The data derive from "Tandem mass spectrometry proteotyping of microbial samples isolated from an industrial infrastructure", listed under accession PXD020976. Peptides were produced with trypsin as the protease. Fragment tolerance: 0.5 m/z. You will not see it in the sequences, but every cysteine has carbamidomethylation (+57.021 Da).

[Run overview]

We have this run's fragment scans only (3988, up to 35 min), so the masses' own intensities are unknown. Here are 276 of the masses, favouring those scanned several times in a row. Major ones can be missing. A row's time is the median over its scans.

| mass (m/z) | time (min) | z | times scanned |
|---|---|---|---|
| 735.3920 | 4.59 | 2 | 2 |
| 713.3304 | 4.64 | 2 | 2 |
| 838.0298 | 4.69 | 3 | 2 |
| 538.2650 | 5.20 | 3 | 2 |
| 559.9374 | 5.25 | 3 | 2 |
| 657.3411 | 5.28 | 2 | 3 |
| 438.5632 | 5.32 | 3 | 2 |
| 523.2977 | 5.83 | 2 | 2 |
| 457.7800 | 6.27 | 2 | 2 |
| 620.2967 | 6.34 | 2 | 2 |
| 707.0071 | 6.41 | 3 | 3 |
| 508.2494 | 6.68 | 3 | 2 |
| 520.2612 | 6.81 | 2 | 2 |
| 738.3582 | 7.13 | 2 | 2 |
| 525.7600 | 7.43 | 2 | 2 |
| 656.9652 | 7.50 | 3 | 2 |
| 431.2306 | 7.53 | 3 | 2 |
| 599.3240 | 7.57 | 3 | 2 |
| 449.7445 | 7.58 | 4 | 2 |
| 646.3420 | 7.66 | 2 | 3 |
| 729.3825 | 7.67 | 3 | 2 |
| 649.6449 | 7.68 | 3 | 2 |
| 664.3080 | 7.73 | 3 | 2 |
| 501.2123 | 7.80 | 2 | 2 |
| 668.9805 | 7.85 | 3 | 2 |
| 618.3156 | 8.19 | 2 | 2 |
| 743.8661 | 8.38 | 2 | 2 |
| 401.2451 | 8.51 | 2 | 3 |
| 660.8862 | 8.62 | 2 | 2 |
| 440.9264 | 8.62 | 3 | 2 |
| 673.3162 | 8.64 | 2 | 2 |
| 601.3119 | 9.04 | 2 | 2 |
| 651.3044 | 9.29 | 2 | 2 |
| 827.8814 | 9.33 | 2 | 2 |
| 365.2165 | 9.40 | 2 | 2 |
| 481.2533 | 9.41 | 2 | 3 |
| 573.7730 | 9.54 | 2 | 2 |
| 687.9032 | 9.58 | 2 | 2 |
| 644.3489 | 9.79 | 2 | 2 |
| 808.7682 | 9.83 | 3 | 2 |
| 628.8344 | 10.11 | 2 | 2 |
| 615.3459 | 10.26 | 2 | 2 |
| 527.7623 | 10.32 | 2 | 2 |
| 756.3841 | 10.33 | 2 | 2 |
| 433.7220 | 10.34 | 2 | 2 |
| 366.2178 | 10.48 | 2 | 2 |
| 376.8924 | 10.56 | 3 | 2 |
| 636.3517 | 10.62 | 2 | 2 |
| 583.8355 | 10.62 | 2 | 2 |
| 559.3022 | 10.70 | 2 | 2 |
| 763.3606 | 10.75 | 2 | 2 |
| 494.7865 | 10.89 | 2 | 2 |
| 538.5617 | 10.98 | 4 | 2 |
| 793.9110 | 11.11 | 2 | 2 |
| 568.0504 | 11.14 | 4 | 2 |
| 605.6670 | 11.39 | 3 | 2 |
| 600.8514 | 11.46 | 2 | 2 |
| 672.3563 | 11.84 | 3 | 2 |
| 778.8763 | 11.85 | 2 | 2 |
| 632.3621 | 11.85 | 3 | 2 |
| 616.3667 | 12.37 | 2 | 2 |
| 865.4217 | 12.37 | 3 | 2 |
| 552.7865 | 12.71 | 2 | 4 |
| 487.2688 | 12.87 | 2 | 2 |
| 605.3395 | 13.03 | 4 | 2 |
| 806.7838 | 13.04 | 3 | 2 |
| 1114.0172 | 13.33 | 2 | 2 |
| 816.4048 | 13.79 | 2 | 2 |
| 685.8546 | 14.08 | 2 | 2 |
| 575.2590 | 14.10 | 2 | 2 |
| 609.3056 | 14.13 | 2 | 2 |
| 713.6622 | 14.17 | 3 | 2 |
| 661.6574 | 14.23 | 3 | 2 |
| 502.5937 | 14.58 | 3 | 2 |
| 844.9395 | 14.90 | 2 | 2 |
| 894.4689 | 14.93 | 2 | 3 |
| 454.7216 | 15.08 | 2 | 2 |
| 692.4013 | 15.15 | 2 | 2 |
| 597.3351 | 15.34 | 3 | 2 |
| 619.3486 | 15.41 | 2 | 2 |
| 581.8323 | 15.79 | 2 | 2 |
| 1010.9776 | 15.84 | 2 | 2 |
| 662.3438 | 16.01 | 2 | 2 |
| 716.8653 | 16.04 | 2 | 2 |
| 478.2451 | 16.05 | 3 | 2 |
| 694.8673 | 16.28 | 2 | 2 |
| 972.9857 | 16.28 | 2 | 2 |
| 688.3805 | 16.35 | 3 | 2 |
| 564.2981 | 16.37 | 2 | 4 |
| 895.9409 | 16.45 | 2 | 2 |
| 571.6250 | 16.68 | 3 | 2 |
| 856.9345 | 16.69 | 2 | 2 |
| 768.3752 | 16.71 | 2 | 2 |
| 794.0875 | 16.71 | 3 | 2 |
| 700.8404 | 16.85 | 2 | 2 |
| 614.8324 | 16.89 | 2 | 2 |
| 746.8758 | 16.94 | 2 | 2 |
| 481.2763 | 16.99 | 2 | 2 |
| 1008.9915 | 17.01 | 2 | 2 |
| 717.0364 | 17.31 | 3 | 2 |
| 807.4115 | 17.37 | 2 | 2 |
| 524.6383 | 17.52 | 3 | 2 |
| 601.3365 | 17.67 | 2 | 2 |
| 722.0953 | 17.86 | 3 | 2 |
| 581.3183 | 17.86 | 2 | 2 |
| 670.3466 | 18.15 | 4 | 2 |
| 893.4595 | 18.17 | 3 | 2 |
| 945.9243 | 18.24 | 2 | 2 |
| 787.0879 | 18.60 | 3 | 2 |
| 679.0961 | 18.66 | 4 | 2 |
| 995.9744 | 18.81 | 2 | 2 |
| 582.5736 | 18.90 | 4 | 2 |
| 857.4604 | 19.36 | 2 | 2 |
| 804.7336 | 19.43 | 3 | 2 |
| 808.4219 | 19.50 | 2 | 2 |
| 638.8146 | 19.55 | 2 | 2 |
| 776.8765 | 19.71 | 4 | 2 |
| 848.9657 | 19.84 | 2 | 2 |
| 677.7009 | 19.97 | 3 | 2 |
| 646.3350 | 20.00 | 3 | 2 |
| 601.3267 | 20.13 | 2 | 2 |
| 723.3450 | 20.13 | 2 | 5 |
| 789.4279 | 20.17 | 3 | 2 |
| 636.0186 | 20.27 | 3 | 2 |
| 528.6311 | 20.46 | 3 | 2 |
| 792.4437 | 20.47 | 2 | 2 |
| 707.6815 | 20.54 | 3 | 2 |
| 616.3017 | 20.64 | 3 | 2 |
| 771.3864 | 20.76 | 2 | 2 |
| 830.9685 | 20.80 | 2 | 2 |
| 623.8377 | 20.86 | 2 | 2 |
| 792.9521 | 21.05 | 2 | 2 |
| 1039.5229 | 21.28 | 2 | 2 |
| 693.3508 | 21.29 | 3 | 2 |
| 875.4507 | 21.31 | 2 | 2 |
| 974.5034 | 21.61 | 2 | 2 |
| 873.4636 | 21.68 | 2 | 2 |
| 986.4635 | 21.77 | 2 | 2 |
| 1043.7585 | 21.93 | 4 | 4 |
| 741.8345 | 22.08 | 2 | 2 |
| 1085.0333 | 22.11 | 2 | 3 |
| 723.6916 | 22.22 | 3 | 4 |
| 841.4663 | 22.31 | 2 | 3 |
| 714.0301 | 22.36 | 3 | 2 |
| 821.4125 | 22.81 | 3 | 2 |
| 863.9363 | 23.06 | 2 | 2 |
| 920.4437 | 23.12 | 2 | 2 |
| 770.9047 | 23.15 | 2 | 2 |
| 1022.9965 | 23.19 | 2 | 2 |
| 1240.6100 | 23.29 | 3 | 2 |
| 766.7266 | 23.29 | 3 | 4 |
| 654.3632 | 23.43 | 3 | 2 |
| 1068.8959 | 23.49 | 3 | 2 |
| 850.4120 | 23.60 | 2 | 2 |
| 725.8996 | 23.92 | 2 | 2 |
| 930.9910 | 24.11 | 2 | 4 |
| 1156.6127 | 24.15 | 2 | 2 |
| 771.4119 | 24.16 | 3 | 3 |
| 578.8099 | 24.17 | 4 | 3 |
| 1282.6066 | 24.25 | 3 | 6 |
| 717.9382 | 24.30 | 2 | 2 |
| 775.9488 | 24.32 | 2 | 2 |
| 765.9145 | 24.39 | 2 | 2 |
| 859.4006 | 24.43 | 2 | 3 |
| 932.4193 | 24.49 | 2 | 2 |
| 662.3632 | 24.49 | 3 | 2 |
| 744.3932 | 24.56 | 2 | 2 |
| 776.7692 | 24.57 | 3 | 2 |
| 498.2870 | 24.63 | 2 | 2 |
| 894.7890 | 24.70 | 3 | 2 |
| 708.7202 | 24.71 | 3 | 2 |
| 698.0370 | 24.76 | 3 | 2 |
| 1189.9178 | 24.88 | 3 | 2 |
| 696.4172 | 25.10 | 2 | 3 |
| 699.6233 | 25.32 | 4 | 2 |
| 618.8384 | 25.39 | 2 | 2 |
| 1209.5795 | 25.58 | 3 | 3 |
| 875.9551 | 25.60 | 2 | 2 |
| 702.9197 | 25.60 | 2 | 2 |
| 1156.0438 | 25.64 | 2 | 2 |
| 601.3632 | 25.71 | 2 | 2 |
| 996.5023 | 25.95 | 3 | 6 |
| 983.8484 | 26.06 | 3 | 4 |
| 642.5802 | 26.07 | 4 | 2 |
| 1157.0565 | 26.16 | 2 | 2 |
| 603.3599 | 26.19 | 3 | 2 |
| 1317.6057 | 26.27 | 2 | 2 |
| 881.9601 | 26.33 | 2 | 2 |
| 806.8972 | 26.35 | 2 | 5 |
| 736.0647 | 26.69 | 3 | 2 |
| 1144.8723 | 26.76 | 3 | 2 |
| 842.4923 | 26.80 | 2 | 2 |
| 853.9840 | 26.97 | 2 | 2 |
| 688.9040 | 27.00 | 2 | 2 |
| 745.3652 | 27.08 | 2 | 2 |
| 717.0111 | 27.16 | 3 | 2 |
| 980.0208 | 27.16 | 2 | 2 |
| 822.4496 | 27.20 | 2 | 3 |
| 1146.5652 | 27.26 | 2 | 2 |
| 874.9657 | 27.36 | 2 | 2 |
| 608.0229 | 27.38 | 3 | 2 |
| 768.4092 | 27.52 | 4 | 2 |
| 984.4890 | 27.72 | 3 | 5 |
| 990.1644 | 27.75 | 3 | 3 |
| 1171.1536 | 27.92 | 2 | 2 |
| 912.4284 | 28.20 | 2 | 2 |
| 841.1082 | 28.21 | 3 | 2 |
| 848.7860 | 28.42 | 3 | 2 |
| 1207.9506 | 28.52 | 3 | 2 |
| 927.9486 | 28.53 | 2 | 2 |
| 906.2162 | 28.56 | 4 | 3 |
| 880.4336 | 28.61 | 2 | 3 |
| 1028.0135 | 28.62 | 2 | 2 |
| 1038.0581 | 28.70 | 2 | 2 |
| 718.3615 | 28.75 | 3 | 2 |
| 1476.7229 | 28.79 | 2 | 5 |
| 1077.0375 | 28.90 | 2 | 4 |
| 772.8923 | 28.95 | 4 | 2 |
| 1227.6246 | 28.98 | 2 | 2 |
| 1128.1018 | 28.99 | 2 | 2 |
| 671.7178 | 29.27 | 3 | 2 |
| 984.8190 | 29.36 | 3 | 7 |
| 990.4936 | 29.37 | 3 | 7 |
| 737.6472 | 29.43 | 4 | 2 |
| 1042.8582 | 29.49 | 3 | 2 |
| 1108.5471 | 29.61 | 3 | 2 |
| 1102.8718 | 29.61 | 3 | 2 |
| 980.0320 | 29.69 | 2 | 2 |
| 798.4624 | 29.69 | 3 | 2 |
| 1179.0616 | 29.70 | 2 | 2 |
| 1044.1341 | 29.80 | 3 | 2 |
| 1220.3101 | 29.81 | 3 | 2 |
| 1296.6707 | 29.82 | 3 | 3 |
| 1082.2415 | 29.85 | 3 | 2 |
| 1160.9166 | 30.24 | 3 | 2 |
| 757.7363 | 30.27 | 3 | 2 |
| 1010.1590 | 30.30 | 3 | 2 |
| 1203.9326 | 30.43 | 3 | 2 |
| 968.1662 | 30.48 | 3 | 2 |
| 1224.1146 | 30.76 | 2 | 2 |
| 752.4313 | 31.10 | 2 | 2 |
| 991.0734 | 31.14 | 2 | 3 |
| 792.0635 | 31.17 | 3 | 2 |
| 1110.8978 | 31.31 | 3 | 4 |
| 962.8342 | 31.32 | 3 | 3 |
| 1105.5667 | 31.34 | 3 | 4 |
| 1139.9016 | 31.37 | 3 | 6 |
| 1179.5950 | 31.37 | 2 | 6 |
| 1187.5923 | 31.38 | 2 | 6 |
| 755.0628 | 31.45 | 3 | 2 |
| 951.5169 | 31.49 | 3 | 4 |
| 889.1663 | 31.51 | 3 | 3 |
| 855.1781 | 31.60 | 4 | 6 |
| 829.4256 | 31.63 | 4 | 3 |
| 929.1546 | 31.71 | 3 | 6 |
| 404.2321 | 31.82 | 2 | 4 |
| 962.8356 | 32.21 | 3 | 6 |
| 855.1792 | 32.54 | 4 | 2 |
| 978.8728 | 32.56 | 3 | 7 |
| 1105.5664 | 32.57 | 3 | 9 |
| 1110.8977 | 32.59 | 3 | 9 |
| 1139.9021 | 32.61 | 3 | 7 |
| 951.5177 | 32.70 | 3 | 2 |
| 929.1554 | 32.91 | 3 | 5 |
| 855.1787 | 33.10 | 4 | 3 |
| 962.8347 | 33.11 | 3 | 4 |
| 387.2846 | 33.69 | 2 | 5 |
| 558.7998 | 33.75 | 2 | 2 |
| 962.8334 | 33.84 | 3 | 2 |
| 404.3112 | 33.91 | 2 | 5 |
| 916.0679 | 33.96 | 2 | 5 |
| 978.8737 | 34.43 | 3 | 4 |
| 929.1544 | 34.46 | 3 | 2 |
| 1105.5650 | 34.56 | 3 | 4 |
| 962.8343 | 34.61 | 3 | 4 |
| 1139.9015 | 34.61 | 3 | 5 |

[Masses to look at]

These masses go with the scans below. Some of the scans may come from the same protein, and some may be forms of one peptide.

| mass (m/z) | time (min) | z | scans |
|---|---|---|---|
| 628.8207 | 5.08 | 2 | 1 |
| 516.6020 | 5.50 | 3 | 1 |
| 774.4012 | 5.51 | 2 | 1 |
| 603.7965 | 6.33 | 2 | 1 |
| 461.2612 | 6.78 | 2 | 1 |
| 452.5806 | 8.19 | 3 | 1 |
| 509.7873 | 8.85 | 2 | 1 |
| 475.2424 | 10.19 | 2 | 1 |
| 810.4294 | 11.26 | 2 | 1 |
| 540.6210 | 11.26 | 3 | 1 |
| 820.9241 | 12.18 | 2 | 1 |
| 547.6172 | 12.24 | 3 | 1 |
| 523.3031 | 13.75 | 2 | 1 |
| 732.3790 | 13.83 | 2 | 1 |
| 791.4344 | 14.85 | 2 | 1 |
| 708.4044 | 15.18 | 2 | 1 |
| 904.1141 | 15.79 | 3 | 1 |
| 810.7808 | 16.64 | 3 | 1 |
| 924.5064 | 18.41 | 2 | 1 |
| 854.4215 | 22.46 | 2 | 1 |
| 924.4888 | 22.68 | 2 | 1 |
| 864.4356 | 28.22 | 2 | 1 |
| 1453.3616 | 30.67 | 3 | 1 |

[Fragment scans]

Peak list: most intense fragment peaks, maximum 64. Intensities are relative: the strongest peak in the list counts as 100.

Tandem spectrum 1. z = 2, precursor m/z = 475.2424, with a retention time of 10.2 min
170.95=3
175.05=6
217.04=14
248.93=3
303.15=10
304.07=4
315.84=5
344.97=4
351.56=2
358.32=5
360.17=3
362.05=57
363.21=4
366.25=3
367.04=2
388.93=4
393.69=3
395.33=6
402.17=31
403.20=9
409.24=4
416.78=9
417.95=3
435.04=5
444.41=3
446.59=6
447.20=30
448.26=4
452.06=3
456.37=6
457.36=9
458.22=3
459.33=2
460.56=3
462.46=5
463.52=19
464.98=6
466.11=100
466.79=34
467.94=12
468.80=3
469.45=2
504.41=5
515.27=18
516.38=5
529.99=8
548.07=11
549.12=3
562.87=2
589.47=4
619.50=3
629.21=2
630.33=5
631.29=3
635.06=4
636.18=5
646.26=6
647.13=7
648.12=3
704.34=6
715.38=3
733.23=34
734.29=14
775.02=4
Candidates, best first:
1) TDSMIVQR (confidence 99%)
Assigned peaks:
466.11 → prec-H2O(2+)
733.23 → y6
402.17 → y3
515.27 → y4
217.04 → b2
734.29 → y6+i
548.07 → b5
303.15 → y2
403.20 → y3+i
175.05 → y1
646.26 → y5
435.04 → b4
516.38 → y4+i
304.07 → b3
715.38 → y6-H2O
549.12 → b5+i

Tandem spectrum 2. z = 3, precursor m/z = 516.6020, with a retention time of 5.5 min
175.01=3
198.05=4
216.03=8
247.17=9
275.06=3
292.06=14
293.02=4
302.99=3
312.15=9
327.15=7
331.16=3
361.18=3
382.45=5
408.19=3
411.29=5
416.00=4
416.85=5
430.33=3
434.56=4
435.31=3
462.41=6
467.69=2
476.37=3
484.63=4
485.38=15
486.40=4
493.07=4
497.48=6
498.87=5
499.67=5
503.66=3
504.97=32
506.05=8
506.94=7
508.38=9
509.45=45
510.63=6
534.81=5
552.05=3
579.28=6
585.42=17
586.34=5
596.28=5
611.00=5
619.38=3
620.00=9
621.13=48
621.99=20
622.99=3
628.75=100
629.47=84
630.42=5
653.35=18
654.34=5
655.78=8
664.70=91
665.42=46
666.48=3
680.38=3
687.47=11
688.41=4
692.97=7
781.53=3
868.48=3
Candidates, best first:
1) YKSTVTSQGGQVHR (confidence 99%)
Assigned peaks:
628.75 → y12(2+)
504.97 → b10(2+)
653.35 → y6
585.42 → y11(2+)
485.38 → y9(2+)
292.06 → b2
687.47 → b13(2+)
620.00 → y12-H2O(2+)
312.15 → y2
692.97 → y13(2+)
654.34 → y6+i
534.81 → y10(2+)
411.29 → y3
596.28 → y5
781.53 → y7
680.38 → b6
361.18 → b3-H2O
175.01 → y1
868.48 → y8

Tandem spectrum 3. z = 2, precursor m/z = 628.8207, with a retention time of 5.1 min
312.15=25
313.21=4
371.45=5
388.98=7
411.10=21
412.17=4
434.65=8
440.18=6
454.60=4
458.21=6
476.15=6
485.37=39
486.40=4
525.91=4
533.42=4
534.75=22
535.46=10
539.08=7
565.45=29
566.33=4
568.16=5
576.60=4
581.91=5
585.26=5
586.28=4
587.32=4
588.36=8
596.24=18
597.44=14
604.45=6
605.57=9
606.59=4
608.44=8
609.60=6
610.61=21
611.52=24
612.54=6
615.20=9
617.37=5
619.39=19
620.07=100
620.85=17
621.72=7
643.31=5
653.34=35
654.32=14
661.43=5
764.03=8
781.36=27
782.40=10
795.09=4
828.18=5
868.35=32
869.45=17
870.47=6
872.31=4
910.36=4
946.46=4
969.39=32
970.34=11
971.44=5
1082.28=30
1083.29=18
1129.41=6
Against scan 2, this peptide measures about 291.16 Da lighter. Shared peaks include scan 2's y3, y5, y6, y7, y8, y9(2+), y10(2+) and y11(2+). Moved by the same mass: scan 2's b6 to 388.98 (b4 here).
Candidates, best first:
1) STVTSQGGQVHR (confidence 99%)
Assigned peaks:
620.07 → prec-H2O(2+)
485.37 → y9(2+)
653.34 → y6
868.35 → y8
969.39 → y9
1082.28 → b11
781.36 → y7
312.15 → y2
534.75 → y10(2+)
411.10 → y3
596.24 → y5
1083.29 → b11+i
869.45 → y8+i
654.32 → y6+i
970.34 → y9+i
782.40 → y7+i
434.65 → y8(2+)
388.98 → b4
539.08 → y4
476.15 → b5
458.21 → b5-H2O
643.31 → b7-H2O
585.26 → y11(2+)
412.17 → y3+i

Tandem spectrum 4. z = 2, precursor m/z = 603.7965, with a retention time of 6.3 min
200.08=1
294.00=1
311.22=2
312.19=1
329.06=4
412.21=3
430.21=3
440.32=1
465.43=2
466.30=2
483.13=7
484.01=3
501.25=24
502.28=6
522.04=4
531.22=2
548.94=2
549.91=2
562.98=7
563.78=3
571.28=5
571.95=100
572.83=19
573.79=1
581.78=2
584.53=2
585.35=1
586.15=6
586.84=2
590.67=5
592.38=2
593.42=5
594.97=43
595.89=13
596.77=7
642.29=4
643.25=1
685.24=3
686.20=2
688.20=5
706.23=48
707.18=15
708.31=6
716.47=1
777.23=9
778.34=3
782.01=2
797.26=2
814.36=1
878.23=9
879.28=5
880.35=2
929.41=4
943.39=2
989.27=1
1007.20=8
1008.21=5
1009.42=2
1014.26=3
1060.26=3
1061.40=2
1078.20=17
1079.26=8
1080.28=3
Candidates, best first:
1) KAETAPSPM[+15.9949]MK (confidence 80%)
2) KAETAPSPMM[+15.9949]K (confidence 20%)
Assigned peaks under the best match:
706.23 → y6
594.97 → prec-H2O(2+)
501.25 → b5
1078.20 → y10
707.18 → y6+i
777.23 → y7
878.23 → y8
1007.20 → y9
1079.26 → y10+i
483.13 → b5-H2O
502.28 → b5+i
879.28 → y8+i
1008.21 → y9+i
688.20 → y6-H2O
522.04 → y4
929.41 → b9
329.06 → b3
778.34 → y7+i
685.24 → b7
412.21 → b4-H2O
430.21 → b4

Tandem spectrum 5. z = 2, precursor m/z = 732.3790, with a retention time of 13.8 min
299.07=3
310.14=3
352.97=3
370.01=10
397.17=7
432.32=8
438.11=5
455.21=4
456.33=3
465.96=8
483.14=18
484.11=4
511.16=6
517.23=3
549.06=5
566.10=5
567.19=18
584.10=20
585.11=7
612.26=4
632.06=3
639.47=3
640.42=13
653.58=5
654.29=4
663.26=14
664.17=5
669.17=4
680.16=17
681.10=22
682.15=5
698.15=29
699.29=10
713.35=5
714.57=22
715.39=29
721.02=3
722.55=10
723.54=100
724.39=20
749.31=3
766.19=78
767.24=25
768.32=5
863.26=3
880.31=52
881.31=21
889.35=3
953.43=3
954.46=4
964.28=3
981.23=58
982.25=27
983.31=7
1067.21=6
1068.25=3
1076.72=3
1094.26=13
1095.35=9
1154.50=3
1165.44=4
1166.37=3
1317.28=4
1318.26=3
Candidates, best first:
1) ALNALTNPGTNSYK (confidence 99%)
Assigned peaks:
723.54 → prec-H2O(2+)
766.19 → y7
981.23 → y9
880.31 → y8
698.15 → b7
982.25 → y9+i
767.24 → y7+i
681.10 → b7-NH3
881.31 → y8+i
584.10 → b6
567.19 → b6-NH3
483.14 → b5
680.16 → b7-H2O
640.42 → y12(2+)
1094.26 → y10
699.29 → b7+i
370.01 → b4
1095.35 → y10+i
465.96 → b5-NH3
585.11 → b6+i
511.16 → y4
1067.21 → b11
566.10 → b6-H2O
682.15 → b7-NH3+i
455.21 → a5
484.11 → b5+i
669.17 → y6
1165.44 → y11
863.26 → y8-NH3
299.07 → b3
1166.37 → y11+i
964.28 → y9-NH3
352.97 → b4-NH3
1068.25 → b11+i
1154.50 → b12
953.43 → b10

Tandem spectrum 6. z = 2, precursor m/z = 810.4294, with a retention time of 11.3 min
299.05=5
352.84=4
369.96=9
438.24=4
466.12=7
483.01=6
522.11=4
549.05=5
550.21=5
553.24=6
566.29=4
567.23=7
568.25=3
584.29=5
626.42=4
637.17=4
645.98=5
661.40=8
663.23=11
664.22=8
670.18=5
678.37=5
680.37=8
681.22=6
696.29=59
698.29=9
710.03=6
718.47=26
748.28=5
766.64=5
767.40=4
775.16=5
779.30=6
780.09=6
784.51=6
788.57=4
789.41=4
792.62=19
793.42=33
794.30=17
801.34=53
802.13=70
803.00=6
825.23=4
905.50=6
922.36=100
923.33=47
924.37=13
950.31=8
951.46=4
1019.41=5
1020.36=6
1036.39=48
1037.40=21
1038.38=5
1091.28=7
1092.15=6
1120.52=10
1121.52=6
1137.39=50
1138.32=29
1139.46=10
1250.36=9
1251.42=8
Compared with scan 5, this peptide measures about 156.10 Da heavier. The peaks in common include that scan's b3, b4, b6 and b7. Moved by the same mass: that scan's y6 to 825.23 (y7 here), y7 to 922.36 (y8 here), y8 to 1036.39 (y9 here), y9 to 1137.39 (y10 here), y10 to 1250.36 (y11 here).
Candidates, best first:
1) ALNALTNPGTNSYKR (confidence 99%)
Assigned peaks:
922.36 → y8
802.13 → prec-NH3(2+)
801.34 → prec-H2O(2+)
1137.39 → y10
1036.39 → y9
923.33 → y8+i
1138.32 → y10+i
718.47 → y13(2+)
1037.40 → y9+i
369.96 → b4
1250.36 → y11
698.29 → b7
680.37 → b7-H2O
661.40 → y12(2+)
1251.42 → y11+i
567.23 → b6-NH3
553.24 → y4
584.29 → b6
299.05 → b3
1019.41 → y9-NH3
825.23 → y7
566.29 → b6-H2O
568.25 → b6-NH3+i

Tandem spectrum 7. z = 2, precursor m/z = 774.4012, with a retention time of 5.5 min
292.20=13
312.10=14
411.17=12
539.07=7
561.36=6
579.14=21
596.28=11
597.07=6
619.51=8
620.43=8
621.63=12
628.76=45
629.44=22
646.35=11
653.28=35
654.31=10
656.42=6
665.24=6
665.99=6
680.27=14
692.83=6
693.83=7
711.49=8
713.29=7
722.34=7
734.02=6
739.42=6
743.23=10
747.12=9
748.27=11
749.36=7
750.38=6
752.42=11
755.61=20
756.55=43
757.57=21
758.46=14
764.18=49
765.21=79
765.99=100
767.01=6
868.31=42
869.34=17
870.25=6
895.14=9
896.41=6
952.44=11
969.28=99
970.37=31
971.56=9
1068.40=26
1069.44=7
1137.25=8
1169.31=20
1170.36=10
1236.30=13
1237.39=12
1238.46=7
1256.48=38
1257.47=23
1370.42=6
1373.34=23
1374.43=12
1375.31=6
The same neutral mass as scan 2, in a different charge state and at about the same time. The peaks in common include scan 2's b6, y2, y3, y5, y6, y8, y12(2+) and y13(2+).
Candidates, best first:
1) YKSTVTSQGGQVHR (confidence 99%)
Assigned peaks:
969.28 → y9
765.21 → prec-H2O(2+)
628.76 → y12(2+)
868.31 → y8
1256.48 → y12
653.28 → y6
970.37 → y9+i
1068.40 → y10
1257.47 → y12+i
1373.34 → b13
579.14 → b5
1169.31 → y11
869.34 → y8+i
680.27 → b6
312.10 → y2
292.20 → b2
1236.30 → b12
1237.39 → b12+i
1374.43 → b13+i
411.17 → y3
596.28 → y5
952.44 → b9
654.31 → y6+i
1170.36 → y11+i
895.14 → b8
1137.25 → b11
539.07 → y4
1069.44 → y10+i
692.83 → y13(2+)
561.36 → b5-H2O

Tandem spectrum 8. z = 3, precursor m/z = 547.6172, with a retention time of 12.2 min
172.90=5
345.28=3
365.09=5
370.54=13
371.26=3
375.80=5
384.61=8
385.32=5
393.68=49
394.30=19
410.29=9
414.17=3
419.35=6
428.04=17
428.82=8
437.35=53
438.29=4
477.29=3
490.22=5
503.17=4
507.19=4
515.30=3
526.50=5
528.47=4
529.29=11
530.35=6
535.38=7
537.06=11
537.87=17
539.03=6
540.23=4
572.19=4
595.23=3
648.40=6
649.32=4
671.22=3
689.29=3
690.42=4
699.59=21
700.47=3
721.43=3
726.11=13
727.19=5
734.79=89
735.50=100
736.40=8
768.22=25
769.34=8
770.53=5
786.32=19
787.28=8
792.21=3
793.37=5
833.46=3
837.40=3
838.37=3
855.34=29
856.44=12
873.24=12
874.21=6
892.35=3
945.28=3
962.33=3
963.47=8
Candidates, best first:
1) TAAGRDPVSPWGTPTK (confidence 99%)
Assigned peaks:
734.79 → y14(2+)
437.35 → y8(2+)
393.68 → y7(2+)
855.34 → b9
768.22 → b8
699.59 → y13(2+)
786.32 → y7
726.11 → y14-H2O(2+) or y14-NH3(2+)
873.24 → y8
856.44 → b9+i
787.28 → y7+i
535.38 → y10(2+)
874.21 → y8+i
172.90 → b2
572.19 → b6
503.17 → y5
689.29 → y6

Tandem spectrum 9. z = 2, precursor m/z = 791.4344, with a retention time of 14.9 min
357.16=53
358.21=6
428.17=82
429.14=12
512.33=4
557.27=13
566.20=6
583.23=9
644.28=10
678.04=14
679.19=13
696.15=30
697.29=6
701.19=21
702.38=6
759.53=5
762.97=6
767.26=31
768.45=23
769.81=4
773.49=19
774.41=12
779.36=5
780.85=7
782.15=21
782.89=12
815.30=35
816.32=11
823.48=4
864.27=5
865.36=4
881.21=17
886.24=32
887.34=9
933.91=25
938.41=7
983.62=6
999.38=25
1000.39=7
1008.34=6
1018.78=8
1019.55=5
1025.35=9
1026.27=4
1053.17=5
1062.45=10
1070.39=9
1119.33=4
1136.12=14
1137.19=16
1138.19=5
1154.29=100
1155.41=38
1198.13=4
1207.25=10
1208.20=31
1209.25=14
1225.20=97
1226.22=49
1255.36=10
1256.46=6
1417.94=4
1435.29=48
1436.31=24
Candidates, best first:
1) GAVVGQAIANGSEAPIK (confidence 99%)
Assigned peaks:
1154.29 → b13
1225.20 → b14
428.17 → y4
357.16 → y3
1226.22 → b14+i
1155.41 → b13+i
815.30 → y8
886.24 → y9
767.26 → b9
696.15 → b8
999.38 → y10
782.15 → prec-H2O(2+)
701.19 → y7
881.21 → b10
678.04 → y14(2+) or b8-H2O
557.27 → y5
429.14 → y4+i
816.32 → y8+i
644.28 → y6
1255.36 → y13
1070.39 → y11
583.23 → b7
887.34 → y9+i
1025.35 → b12
938.41 → b11
1000.39 → y10+i
697.29 → b8+i
1256.46 → y13+i
358.21 → y3+i
762.97 → y16(2+)
702.38 → y7+i
566.20 → b7-NH3
1008.34 → b12-NH3
864.27 → b10-NH3
512.33 → b6
1026.27 → b12+i

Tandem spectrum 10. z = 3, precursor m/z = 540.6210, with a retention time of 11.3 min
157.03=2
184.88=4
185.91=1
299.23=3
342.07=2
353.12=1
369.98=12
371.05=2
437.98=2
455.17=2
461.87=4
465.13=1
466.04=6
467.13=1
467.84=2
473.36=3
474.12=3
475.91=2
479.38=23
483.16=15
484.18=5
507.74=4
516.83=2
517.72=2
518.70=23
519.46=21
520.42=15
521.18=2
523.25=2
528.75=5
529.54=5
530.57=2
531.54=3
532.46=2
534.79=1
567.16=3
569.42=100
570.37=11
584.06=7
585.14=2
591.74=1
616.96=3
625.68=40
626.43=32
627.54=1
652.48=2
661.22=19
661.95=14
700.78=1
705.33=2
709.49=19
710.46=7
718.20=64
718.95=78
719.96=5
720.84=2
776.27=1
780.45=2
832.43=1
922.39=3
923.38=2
The same neutral mass as scan 6, at another charge and at about the same time. Recurring here: scan 6's b4, b6, y8, y12(2+) and y13(2+).
Candidates, best first:
1) ALNALTNPGTNSYKR (confidence 99%)
Assigned peaks:
569.42 → y10(2+)
718.20 → y13(2+)
625.68 → y11(2+)
518.70 → y9(2+)
479.38 → y13(3+)
709.49 → y13-H2O(2+) or y13-NH3(2+)
661.22 → y12(2+)
483.16 → b5
369.98 → b4
584.06 → b6
484.18 → b5+i
184.88 → b2
461.87 → y8(2+)
567.16 → b6-NH3
922.39 → y8
923.38 → y8+i
371.05 → b4+i
585.14 → b6+i

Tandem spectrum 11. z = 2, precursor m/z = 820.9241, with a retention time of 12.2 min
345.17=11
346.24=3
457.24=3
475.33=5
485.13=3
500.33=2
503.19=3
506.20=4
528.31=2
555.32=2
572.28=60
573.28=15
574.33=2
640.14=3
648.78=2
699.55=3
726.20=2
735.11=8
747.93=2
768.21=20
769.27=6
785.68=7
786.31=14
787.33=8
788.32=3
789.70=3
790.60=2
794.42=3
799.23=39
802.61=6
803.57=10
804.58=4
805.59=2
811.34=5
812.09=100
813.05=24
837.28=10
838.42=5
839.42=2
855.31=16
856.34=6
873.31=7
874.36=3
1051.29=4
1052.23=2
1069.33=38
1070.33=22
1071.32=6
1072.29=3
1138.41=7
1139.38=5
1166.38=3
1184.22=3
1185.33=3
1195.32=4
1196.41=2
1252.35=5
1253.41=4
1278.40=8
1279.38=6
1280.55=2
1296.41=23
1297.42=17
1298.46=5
Same neutral mass as scan 8, at another charge and at about the same time. Shared peaks include scan 8's b6, b8, b9, y5, y7, y8 and y14(2+).
Candidates, best first:
1) TAAGRDPVSPWGTPTK (confidence 99%)
Assigned peaks:
812.09 → prec-H2O(2+)
572.28 → b6
1069.33 → y10
1296.41 → b13
1070.33 → y10+i
768.21 → b8
1297.42 → b13+i
855.31 → b9
573.28 → b6+i
786.31 → y7
345.17 → y3
837.28 → b9-H2O
787.33 → y7+i
735.11 → y14(2+)
1278.40 → b13-H2O
1138.41 → b11
873.31 → y8
1139.38 → b11+i
1195.32 → b12
485.13 → y5-H2O
874.36 → y8+i
457.24 → b5
503.19 → y5
1166.38 → y11-H2O
1196.41 → b12+i
555.32 → b6-NH3

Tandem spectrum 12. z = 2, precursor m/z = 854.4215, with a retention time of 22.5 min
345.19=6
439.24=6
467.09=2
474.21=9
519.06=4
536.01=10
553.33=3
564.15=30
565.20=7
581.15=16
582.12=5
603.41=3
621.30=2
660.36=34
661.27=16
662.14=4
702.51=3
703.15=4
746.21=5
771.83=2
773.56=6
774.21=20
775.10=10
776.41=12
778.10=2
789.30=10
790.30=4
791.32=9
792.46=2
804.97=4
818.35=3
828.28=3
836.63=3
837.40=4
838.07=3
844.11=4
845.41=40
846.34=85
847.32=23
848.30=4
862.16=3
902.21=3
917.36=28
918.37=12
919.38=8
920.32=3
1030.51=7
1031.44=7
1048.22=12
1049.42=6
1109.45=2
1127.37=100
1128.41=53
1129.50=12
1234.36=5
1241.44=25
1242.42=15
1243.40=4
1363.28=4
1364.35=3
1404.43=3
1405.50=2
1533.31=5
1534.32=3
Candidates, best first:
1) VGFYNPLAGEGEEGLR (confidence 99%)
Assigned peaks:
1127.37 → y11
846.34 → y8
1128.41 → y11+i
845.41 → prec-H2O(2+)
660.36 → y6
564.15 → b5-NH3 or y11(2+)
917.36 → y9
1241.44 → y12
847.32 → y8+i
774.21 → b7-NH3
581.15 → b5
1242.42 → y12+i
776.41 → y14(2+)
918.37 → y9+i
775.10 → b7-NH3+i
789.30 → y7
474.21 → y4
791.32 → b7
919.38 → b9
1031.44 → b10-NH3
439.24 → a4
345.19 → y3
1234.36 → b12
582.12 → b5+i
790.30 → y7+i
804.97 → y15(2+)
828.28 → y8-H2O
920.32 → b9+i
1109.45 → y11-H2O
467.09 → b4
621.30 → y12(2+)
792.46 → b7+i

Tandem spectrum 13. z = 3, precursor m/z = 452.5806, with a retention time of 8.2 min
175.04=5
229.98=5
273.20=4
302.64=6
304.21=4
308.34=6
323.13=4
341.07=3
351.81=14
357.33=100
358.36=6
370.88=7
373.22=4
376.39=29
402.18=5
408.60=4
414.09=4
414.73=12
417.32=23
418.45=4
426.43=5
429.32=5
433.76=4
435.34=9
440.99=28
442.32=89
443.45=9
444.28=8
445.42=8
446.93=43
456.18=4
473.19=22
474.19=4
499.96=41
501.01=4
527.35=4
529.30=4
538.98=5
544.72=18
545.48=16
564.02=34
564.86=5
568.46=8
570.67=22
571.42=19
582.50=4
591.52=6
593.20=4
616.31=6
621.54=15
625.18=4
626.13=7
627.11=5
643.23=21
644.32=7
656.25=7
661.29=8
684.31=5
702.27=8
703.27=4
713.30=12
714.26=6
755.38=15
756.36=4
Candidates, best first:
1) NDKDGIPAKIER (confidence 99%)
Assigned peaks:
357.33 → y6(2+)
442.32 → y8(2+)
446.93 → prec-H2O(3+)
499.96 → y9(2+)
564.02 → y10(2+)
376.39 → y10(3+)
417.32 → y3
473.19 → b4
643.23 → b6
621.54 → y11(2+)
351.81 → b10(3+)
414.73 → y11(3+)
713.30 → y6
644.32 → b6+i
714.26 → y6+i
616.31 → y5
175.04 → y1
229.98 → b2
474.19 → b4+i
304.21 → y2
418.45 → y3+i

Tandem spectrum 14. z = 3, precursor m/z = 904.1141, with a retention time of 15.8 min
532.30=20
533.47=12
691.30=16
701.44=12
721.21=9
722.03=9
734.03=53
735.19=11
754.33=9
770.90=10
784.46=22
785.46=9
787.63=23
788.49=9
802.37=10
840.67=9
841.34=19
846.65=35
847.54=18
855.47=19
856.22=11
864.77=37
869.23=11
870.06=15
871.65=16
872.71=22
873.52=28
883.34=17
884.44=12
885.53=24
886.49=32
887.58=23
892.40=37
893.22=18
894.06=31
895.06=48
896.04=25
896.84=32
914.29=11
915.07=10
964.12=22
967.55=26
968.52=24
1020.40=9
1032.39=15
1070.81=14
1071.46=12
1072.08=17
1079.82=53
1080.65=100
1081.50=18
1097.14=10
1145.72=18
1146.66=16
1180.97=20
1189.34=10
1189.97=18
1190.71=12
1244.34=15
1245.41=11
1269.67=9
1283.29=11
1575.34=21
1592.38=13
Candidates, best first:
1) TATFMPKPVVGDNGSGMHVHQSVWK (confidence 90%)
Assigned peaks:
1079.82 → y20(2+)
734.03 → y13(2+)
967.55 → y18(2+)
784.46 → y6
964.12 → b19(2+)
1189.97 → b23(2+)
1145.72 → y21(2+)
883.34 → y7
1032.39 → b20(2+)
914.29 → b18(2+)
1269.67 → y23(2+)
1020.40 → y8
785.46 → y6+i

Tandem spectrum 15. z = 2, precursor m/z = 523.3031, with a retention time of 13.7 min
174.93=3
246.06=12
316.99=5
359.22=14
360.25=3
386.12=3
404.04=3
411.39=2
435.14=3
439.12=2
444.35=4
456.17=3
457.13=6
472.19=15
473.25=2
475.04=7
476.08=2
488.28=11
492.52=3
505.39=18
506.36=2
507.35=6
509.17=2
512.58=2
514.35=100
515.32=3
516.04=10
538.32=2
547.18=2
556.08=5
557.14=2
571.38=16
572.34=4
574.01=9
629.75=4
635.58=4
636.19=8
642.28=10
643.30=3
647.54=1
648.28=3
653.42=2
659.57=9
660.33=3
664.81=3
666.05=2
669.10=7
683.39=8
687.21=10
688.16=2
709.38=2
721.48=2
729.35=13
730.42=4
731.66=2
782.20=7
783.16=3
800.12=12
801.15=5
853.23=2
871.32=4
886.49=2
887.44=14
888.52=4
Candidates, best first:
1) SAGTSAVLLAR (confidence 99%)
Assigned peaks:
514.35 → prec-H2O(2+)
571.38 → y5
472.19 → y4
359.22 → y3
887.44 → y9
729.35 → y7
246.06 → y2
687.21 → b8
642.28 → y6
574.01 → b7
475.04 → b6
457.13 → b6-H2O
556.08 → b7-H2O
316.99 → b4
888.52 → y9+i
572.34 → y5+i
730.42 → y7+i
871.32 → b10
404.04 → b5
174.93 → y1
386.12 → b5-H2O
360.25 → y3+i
643.30 → y6+i
473.25 → y4+i
476.08 → b6+i
688.16 → b8+i
557.14 → b7-H2O+i

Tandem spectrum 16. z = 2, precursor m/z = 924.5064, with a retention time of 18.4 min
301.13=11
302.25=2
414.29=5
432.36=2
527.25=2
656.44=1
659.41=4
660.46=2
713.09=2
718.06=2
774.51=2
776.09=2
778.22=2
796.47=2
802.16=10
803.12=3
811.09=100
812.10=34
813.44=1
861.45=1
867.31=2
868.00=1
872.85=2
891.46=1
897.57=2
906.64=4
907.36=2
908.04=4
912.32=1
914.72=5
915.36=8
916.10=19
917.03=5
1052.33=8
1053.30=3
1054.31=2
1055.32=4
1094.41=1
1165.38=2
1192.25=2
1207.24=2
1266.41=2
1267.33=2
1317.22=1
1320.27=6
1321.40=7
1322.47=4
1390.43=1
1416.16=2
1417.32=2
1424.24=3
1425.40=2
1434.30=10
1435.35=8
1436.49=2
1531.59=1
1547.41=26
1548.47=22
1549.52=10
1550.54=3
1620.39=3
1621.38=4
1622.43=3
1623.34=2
Candidates, best first:
1) NIPVGTTIHCVEILPGK (confidence 99%)
Assigned peaks:
811.09 → y15(2+)
1547.41 → b14
1548.47 → b14+i
301.13 → y3
802.16 → y15-H2O(2+) or y15-NH3(2+)
1434.30 → b13
1052.33 → y9
1435.35 → b13+i
1321.40 → b12
414.29 → y4
1322.47 → b12+i
1053.30 → y9+i
796.47 → b8
1165.38 → y10

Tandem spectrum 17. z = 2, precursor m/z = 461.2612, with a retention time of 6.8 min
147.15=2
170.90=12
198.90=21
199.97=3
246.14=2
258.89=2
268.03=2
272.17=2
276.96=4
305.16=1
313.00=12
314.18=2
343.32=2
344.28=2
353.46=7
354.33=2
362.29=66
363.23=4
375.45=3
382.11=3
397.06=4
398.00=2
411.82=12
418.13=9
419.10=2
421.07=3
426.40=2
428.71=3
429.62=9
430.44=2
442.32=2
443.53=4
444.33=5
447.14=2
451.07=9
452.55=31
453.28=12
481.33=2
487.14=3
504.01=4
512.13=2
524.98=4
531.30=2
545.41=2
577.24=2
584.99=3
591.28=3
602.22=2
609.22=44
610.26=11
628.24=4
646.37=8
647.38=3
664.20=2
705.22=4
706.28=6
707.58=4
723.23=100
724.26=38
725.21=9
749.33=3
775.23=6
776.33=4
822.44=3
Candidates, best first:
1) VVNPDLHK (confidence 99%)
Assigned peaks:
723.23 → y6
362.29 → y6(2+)
609.22 → y5
724.26 → y6+i
198.90 → b2
170.90 → a2
313.00 → b3
411.82 → y7(2+)
610.26 → y5+i
775.23 → b7
706.28 → y6-NH3
705.22 → y6-H2O
776.33 → b7+i
397.06 → y3
822.44 → y7
382.11 → a4
512.13 → y4

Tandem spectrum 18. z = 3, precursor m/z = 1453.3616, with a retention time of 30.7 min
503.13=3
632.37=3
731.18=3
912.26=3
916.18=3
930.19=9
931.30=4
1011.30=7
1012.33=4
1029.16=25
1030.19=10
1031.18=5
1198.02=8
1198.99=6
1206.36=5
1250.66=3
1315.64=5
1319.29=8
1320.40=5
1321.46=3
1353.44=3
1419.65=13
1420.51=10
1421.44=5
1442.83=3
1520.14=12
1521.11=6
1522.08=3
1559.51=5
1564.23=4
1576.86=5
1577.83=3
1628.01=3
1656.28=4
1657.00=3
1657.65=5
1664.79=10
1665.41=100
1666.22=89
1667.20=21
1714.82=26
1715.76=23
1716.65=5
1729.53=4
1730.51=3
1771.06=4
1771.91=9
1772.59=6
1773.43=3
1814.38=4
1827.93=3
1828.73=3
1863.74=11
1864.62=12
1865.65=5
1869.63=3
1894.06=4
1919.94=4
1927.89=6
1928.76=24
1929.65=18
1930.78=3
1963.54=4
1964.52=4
Candidates, best first:
1) GIEASDMLLVPDANTAHIDPFYEEPTLVLTCDVVEPSDGK (confidence 90%)
Assigned peaks:
1665.41 → y30(2+)
1714.82 → y31(2+)
1029.16 → b10
1928.76 → b35(2+)
1520.14 → b28(2+)
1863.74 → b34(2+)
1030.19 → b10+i
930.19 → b9
1319.29 → y12
1198.02 → y21(2+)
1011.30 → b10-H2O
1320.40 → y12+i
1576.86 → b29(2+)
1206.36 → y11
1963.54 → b19
1814.38 → b33(2+)
1771.06 → y32(2+)
1012.33 → b10-H2O+i
1729.53 → y16
931.30 → b9+i
1964.52 → b19+i
1250.66 → b23(2+)
503.13 → y5
1827.93 → y33(2+)
1730.51 → y16+i
912.26 → b9-H2O
731.18 → y7

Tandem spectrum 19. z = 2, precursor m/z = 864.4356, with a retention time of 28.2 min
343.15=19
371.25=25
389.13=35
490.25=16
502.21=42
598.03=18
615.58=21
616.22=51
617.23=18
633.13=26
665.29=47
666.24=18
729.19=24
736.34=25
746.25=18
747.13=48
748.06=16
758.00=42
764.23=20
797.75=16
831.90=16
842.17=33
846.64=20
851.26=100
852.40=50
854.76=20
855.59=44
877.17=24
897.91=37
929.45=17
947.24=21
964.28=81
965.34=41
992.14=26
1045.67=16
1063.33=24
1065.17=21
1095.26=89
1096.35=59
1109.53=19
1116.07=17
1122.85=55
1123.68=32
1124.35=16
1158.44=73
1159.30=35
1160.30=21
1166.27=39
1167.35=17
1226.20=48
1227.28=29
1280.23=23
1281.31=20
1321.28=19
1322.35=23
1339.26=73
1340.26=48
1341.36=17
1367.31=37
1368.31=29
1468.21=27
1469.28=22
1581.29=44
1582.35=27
Candidates, best first:
1) GGVFSNAMLDAYIELK (confidence 99%)
Assigned peaks:
851.26 → y7
1095.26 → y9
964.28 → y8
1339.26 → b13
1096.35 → y9+i
852.40 → y7+i
1340.26 → b13+i
1226.20 → b12
665.29 → y5
1581.29 → b15
758.00 → y13(2+)
502.21 → y4
965.34 → y8+i
1166.27 → y10
1367.31 → y12
389.13 → y3
1227.28 → b12+i
1368.31 → y12+i
1468.21 → b14
1582.35 → b15+i
633.13 → b7
992.14 → b10
736.34 → y6
877.17 → b9
1063.33 → b11
1322.35 → b13-NH3
1280.23 → y11
1469.28 → b14+i
947.24 → y8-NH3
1281.31 → y11+i
764.23 → b8
1321.28 → b13-H2O
666.24 → y5+i
1167.35 → y10+i

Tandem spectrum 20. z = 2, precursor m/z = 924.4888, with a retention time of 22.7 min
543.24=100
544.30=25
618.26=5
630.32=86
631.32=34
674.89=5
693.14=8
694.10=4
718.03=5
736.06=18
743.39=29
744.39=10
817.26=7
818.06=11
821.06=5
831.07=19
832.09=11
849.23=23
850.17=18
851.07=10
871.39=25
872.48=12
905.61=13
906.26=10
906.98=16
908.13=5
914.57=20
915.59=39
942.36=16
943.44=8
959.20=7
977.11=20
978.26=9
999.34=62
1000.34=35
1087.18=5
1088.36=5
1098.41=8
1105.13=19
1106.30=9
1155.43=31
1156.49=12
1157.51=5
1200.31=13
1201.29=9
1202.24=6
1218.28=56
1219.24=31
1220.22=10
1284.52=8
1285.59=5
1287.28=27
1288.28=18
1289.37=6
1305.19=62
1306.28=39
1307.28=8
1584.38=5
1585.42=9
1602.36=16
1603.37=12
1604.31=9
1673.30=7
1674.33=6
Candidates, best first:
1) LTYWEGVGAQLSPTVAR (confidence 99%)
Assigned peaks:
543.24 → y5
630.32 → y6
1305.19 → b12
999.34 → y10
1218.28 → b11
1306.28 → b12+i
915.59 → prec-H2O(2+)
1000.34 → y10+i
631.32 → y6+i
1219.24 → b11+i
1155.43 → y12
743.39 → y7
871.39 → y8
544.30 → y5+i
849.23 → b7
977.11 → b9
831.07 → b7-H2O
1105.13 → b10
736.06 → y14(2+)
942.36 → y9
1200.31 → b11-H2O
1156.49 → y12+i
872.48 → y8+i
832.09 → b7-H2O+i
906.26 → b8
744.39 → y7+i
1106.30 → b10+i
1201.29 → b11-H2O+i
978.26 → b9+i
693.14 → b5
943.44 → y9+i
1284.52 → y13
1098.41 → y11
959.20 → b9-H2O
817.26 → y15(2+)
821.06 → a7
1087.18 → b10-H2O
1285.59 → y13+i
694.10 → b5+i

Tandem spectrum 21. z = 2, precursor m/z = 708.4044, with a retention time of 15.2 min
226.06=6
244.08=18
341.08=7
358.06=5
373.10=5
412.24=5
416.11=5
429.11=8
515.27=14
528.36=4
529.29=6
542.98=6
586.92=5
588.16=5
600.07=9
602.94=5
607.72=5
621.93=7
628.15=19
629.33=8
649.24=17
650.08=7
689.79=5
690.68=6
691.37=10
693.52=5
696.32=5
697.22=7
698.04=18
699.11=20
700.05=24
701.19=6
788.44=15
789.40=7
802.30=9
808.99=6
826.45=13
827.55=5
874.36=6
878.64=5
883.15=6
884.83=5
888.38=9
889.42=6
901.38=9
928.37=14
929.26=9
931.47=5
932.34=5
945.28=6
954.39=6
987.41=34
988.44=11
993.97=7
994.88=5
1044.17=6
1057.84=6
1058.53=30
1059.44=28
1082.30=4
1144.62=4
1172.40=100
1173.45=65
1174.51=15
Candidates, best first:
1) SASIRIPYVANPK (confidence 99%)
Assigned peaks:
1172.40 → b11
1173.45 → b11+i
987.41 → b9
1058.53 → b10
700.05 → prec-NH3(2+)
699.11 → prec-H2O(2+)
628.15 → b6
244.08 → y2
788.44 → y7
515.27 → b5
988.44 → b9+i
691.37 → y6
888.38 → b8
901.38 → y8
429.11 → y4
789.40 → y7+i
529.29 → y9(2+)
889.42 → b8+i
226.06 → y2-H2O
358.06 → y3

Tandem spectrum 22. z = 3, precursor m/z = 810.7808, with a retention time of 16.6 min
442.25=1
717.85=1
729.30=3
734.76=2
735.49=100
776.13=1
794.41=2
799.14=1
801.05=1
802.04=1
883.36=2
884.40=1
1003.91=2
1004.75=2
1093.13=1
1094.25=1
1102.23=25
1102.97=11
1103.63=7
Candidates, best first:
1) NIPVGTTIHCVEILPGKGAQVAR (confidence 90%)
Assigned peaks:
735.49 → y21(3+)
1102.23 → y21(2+)
729.30 → y7
883.36 → y9
884.40 → y9+i

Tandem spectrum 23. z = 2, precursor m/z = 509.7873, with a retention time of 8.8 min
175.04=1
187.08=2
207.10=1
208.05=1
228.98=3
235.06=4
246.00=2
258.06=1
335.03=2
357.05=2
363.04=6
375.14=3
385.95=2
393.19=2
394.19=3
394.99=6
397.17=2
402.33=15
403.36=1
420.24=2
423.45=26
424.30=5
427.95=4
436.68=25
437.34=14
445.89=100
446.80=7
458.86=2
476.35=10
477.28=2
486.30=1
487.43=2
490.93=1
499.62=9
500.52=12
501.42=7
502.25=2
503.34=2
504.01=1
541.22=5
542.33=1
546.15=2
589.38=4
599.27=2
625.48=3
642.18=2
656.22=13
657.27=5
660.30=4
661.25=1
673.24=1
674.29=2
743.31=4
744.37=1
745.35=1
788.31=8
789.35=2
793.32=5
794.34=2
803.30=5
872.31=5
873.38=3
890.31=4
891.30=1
Candidates, best first:
1) GAPHGPLLEK (confidence 99%)
Assigned peaks:
445.89 → y8(2+)
436.68 → b9(2+) or y8-H2O(2+)
656.22 → y6
500.52 → prec-H2O(2+)
363.04 → b4
657.27 → y6+i
872.31 → b9
793.32 → y7
743.31 → b8
890.31 → y8
397.17 → y7(2+)
599.27 → y5
794.34 → y7+i
744.37 → b8+i
891.30 → y8+i

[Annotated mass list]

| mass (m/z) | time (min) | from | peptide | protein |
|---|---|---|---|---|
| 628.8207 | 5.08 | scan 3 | STVTSQGGQVHR | rpsF |
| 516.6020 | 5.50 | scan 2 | YKSTVTSQGGQVHR | rpsF |
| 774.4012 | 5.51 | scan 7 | YKSTVTSQGGQVHR | rpsF |
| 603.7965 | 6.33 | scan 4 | KAETAPSPM[+15.9949]MK (site uncertain) | rpsF |
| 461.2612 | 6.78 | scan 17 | VVNPDLHK | rplB |
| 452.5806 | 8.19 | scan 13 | NDKDGIPAKIER | rplB |
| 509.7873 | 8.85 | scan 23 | GAPHGPLLEK | a variant or close relative of rplB |
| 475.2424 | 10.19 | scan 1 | TDSMIVQR | rplB |
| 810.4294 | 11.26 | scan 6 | ALNALTNPGTNSYKR | Glutamine synthetase (A0A2P4RJX0) |
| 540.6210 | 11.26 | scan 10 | ALNALTNPGTNSYKR | Glutamine synthetase (A0A2P4RJX0) |
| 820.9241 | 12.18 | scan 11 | TAAGRDPVSPWGTPTK | rplB |
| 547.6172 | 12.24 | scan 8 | TAAGRDPVSPWGTPTK | rplB |
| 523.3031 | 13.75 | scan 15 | SAGTSAVLLAR | rplB |
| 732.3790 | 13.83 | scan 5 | ALNALTNPGTNSYK | Glutamine synthetase (A0A2P4RJX0) |
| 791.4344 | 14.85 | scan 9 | GAVVGQAIANGSEAPIK | rplB |
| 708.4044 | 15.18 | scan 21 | SASIRIPYVANPK | Glutamine synthetase (A0A2P4RJX0) |
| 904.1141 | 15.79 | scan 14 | TATFMPKPVVGDNGSGMHVHQSVWK | Glutamine synthetase (A0A2P4RJX0) |
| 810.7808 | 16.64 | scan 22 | NIPVGTTIHCVEILPGKGAQVAR | rplB |
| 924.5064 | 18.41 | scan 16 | NIPVGTTIHCVEILPGK | rplB |
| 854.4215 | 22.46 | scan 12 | VGFYNPLAGEGEEGLR | rpsP |
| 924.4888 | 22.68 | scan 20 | LTYWEGVGAQLSPTVAR | rpsP |
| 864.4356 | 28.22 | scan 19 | GGVFSNAMLDAYIELK | Glutamine synthetase (A0A2P4RJX0) |
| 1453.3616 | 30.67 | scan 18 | GIEASDMLLVPDANTAHIDPFYEEPTLVLTCDVVEPSDGK | Glutamine synthetase (A0A2P4RJX0) |

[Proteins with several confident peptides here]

- Scans 1, 8, 9, 11, 13, 15, 16, 17, 22 and 23: 9 peptides of Large ribosomal subunit protein uL2 (rplB, B2UEL6, Ralstonia pickettii) or of its close relatives.
- Scans 2, 3, 4 and 7: 3 peptides of Small ribosomal subunit protein bS6 (rpsF, B2UAG4, Ralstonia pickettii). These scans cover residues 25-38 and 94-104 of its 122 residues.
- Scans 5, 6, 10, 14, 18, 19 and 21: 6 peptides of Glutamine synthetase (DEE74_00175, A0A2P4RJX0, Ralstonia pickettii). These scans cover residues 62-101, 255-279, 310-324, 343-355 and 434-449 of its 471 residues.
- Scans 12 and 20: 2 peptides of Small ribosomal subunit protein bS16 (rpsP, B2U8B2, Ralstonia pickettii). These scans cover residues 36-51 and 57-73 of its 84 residues.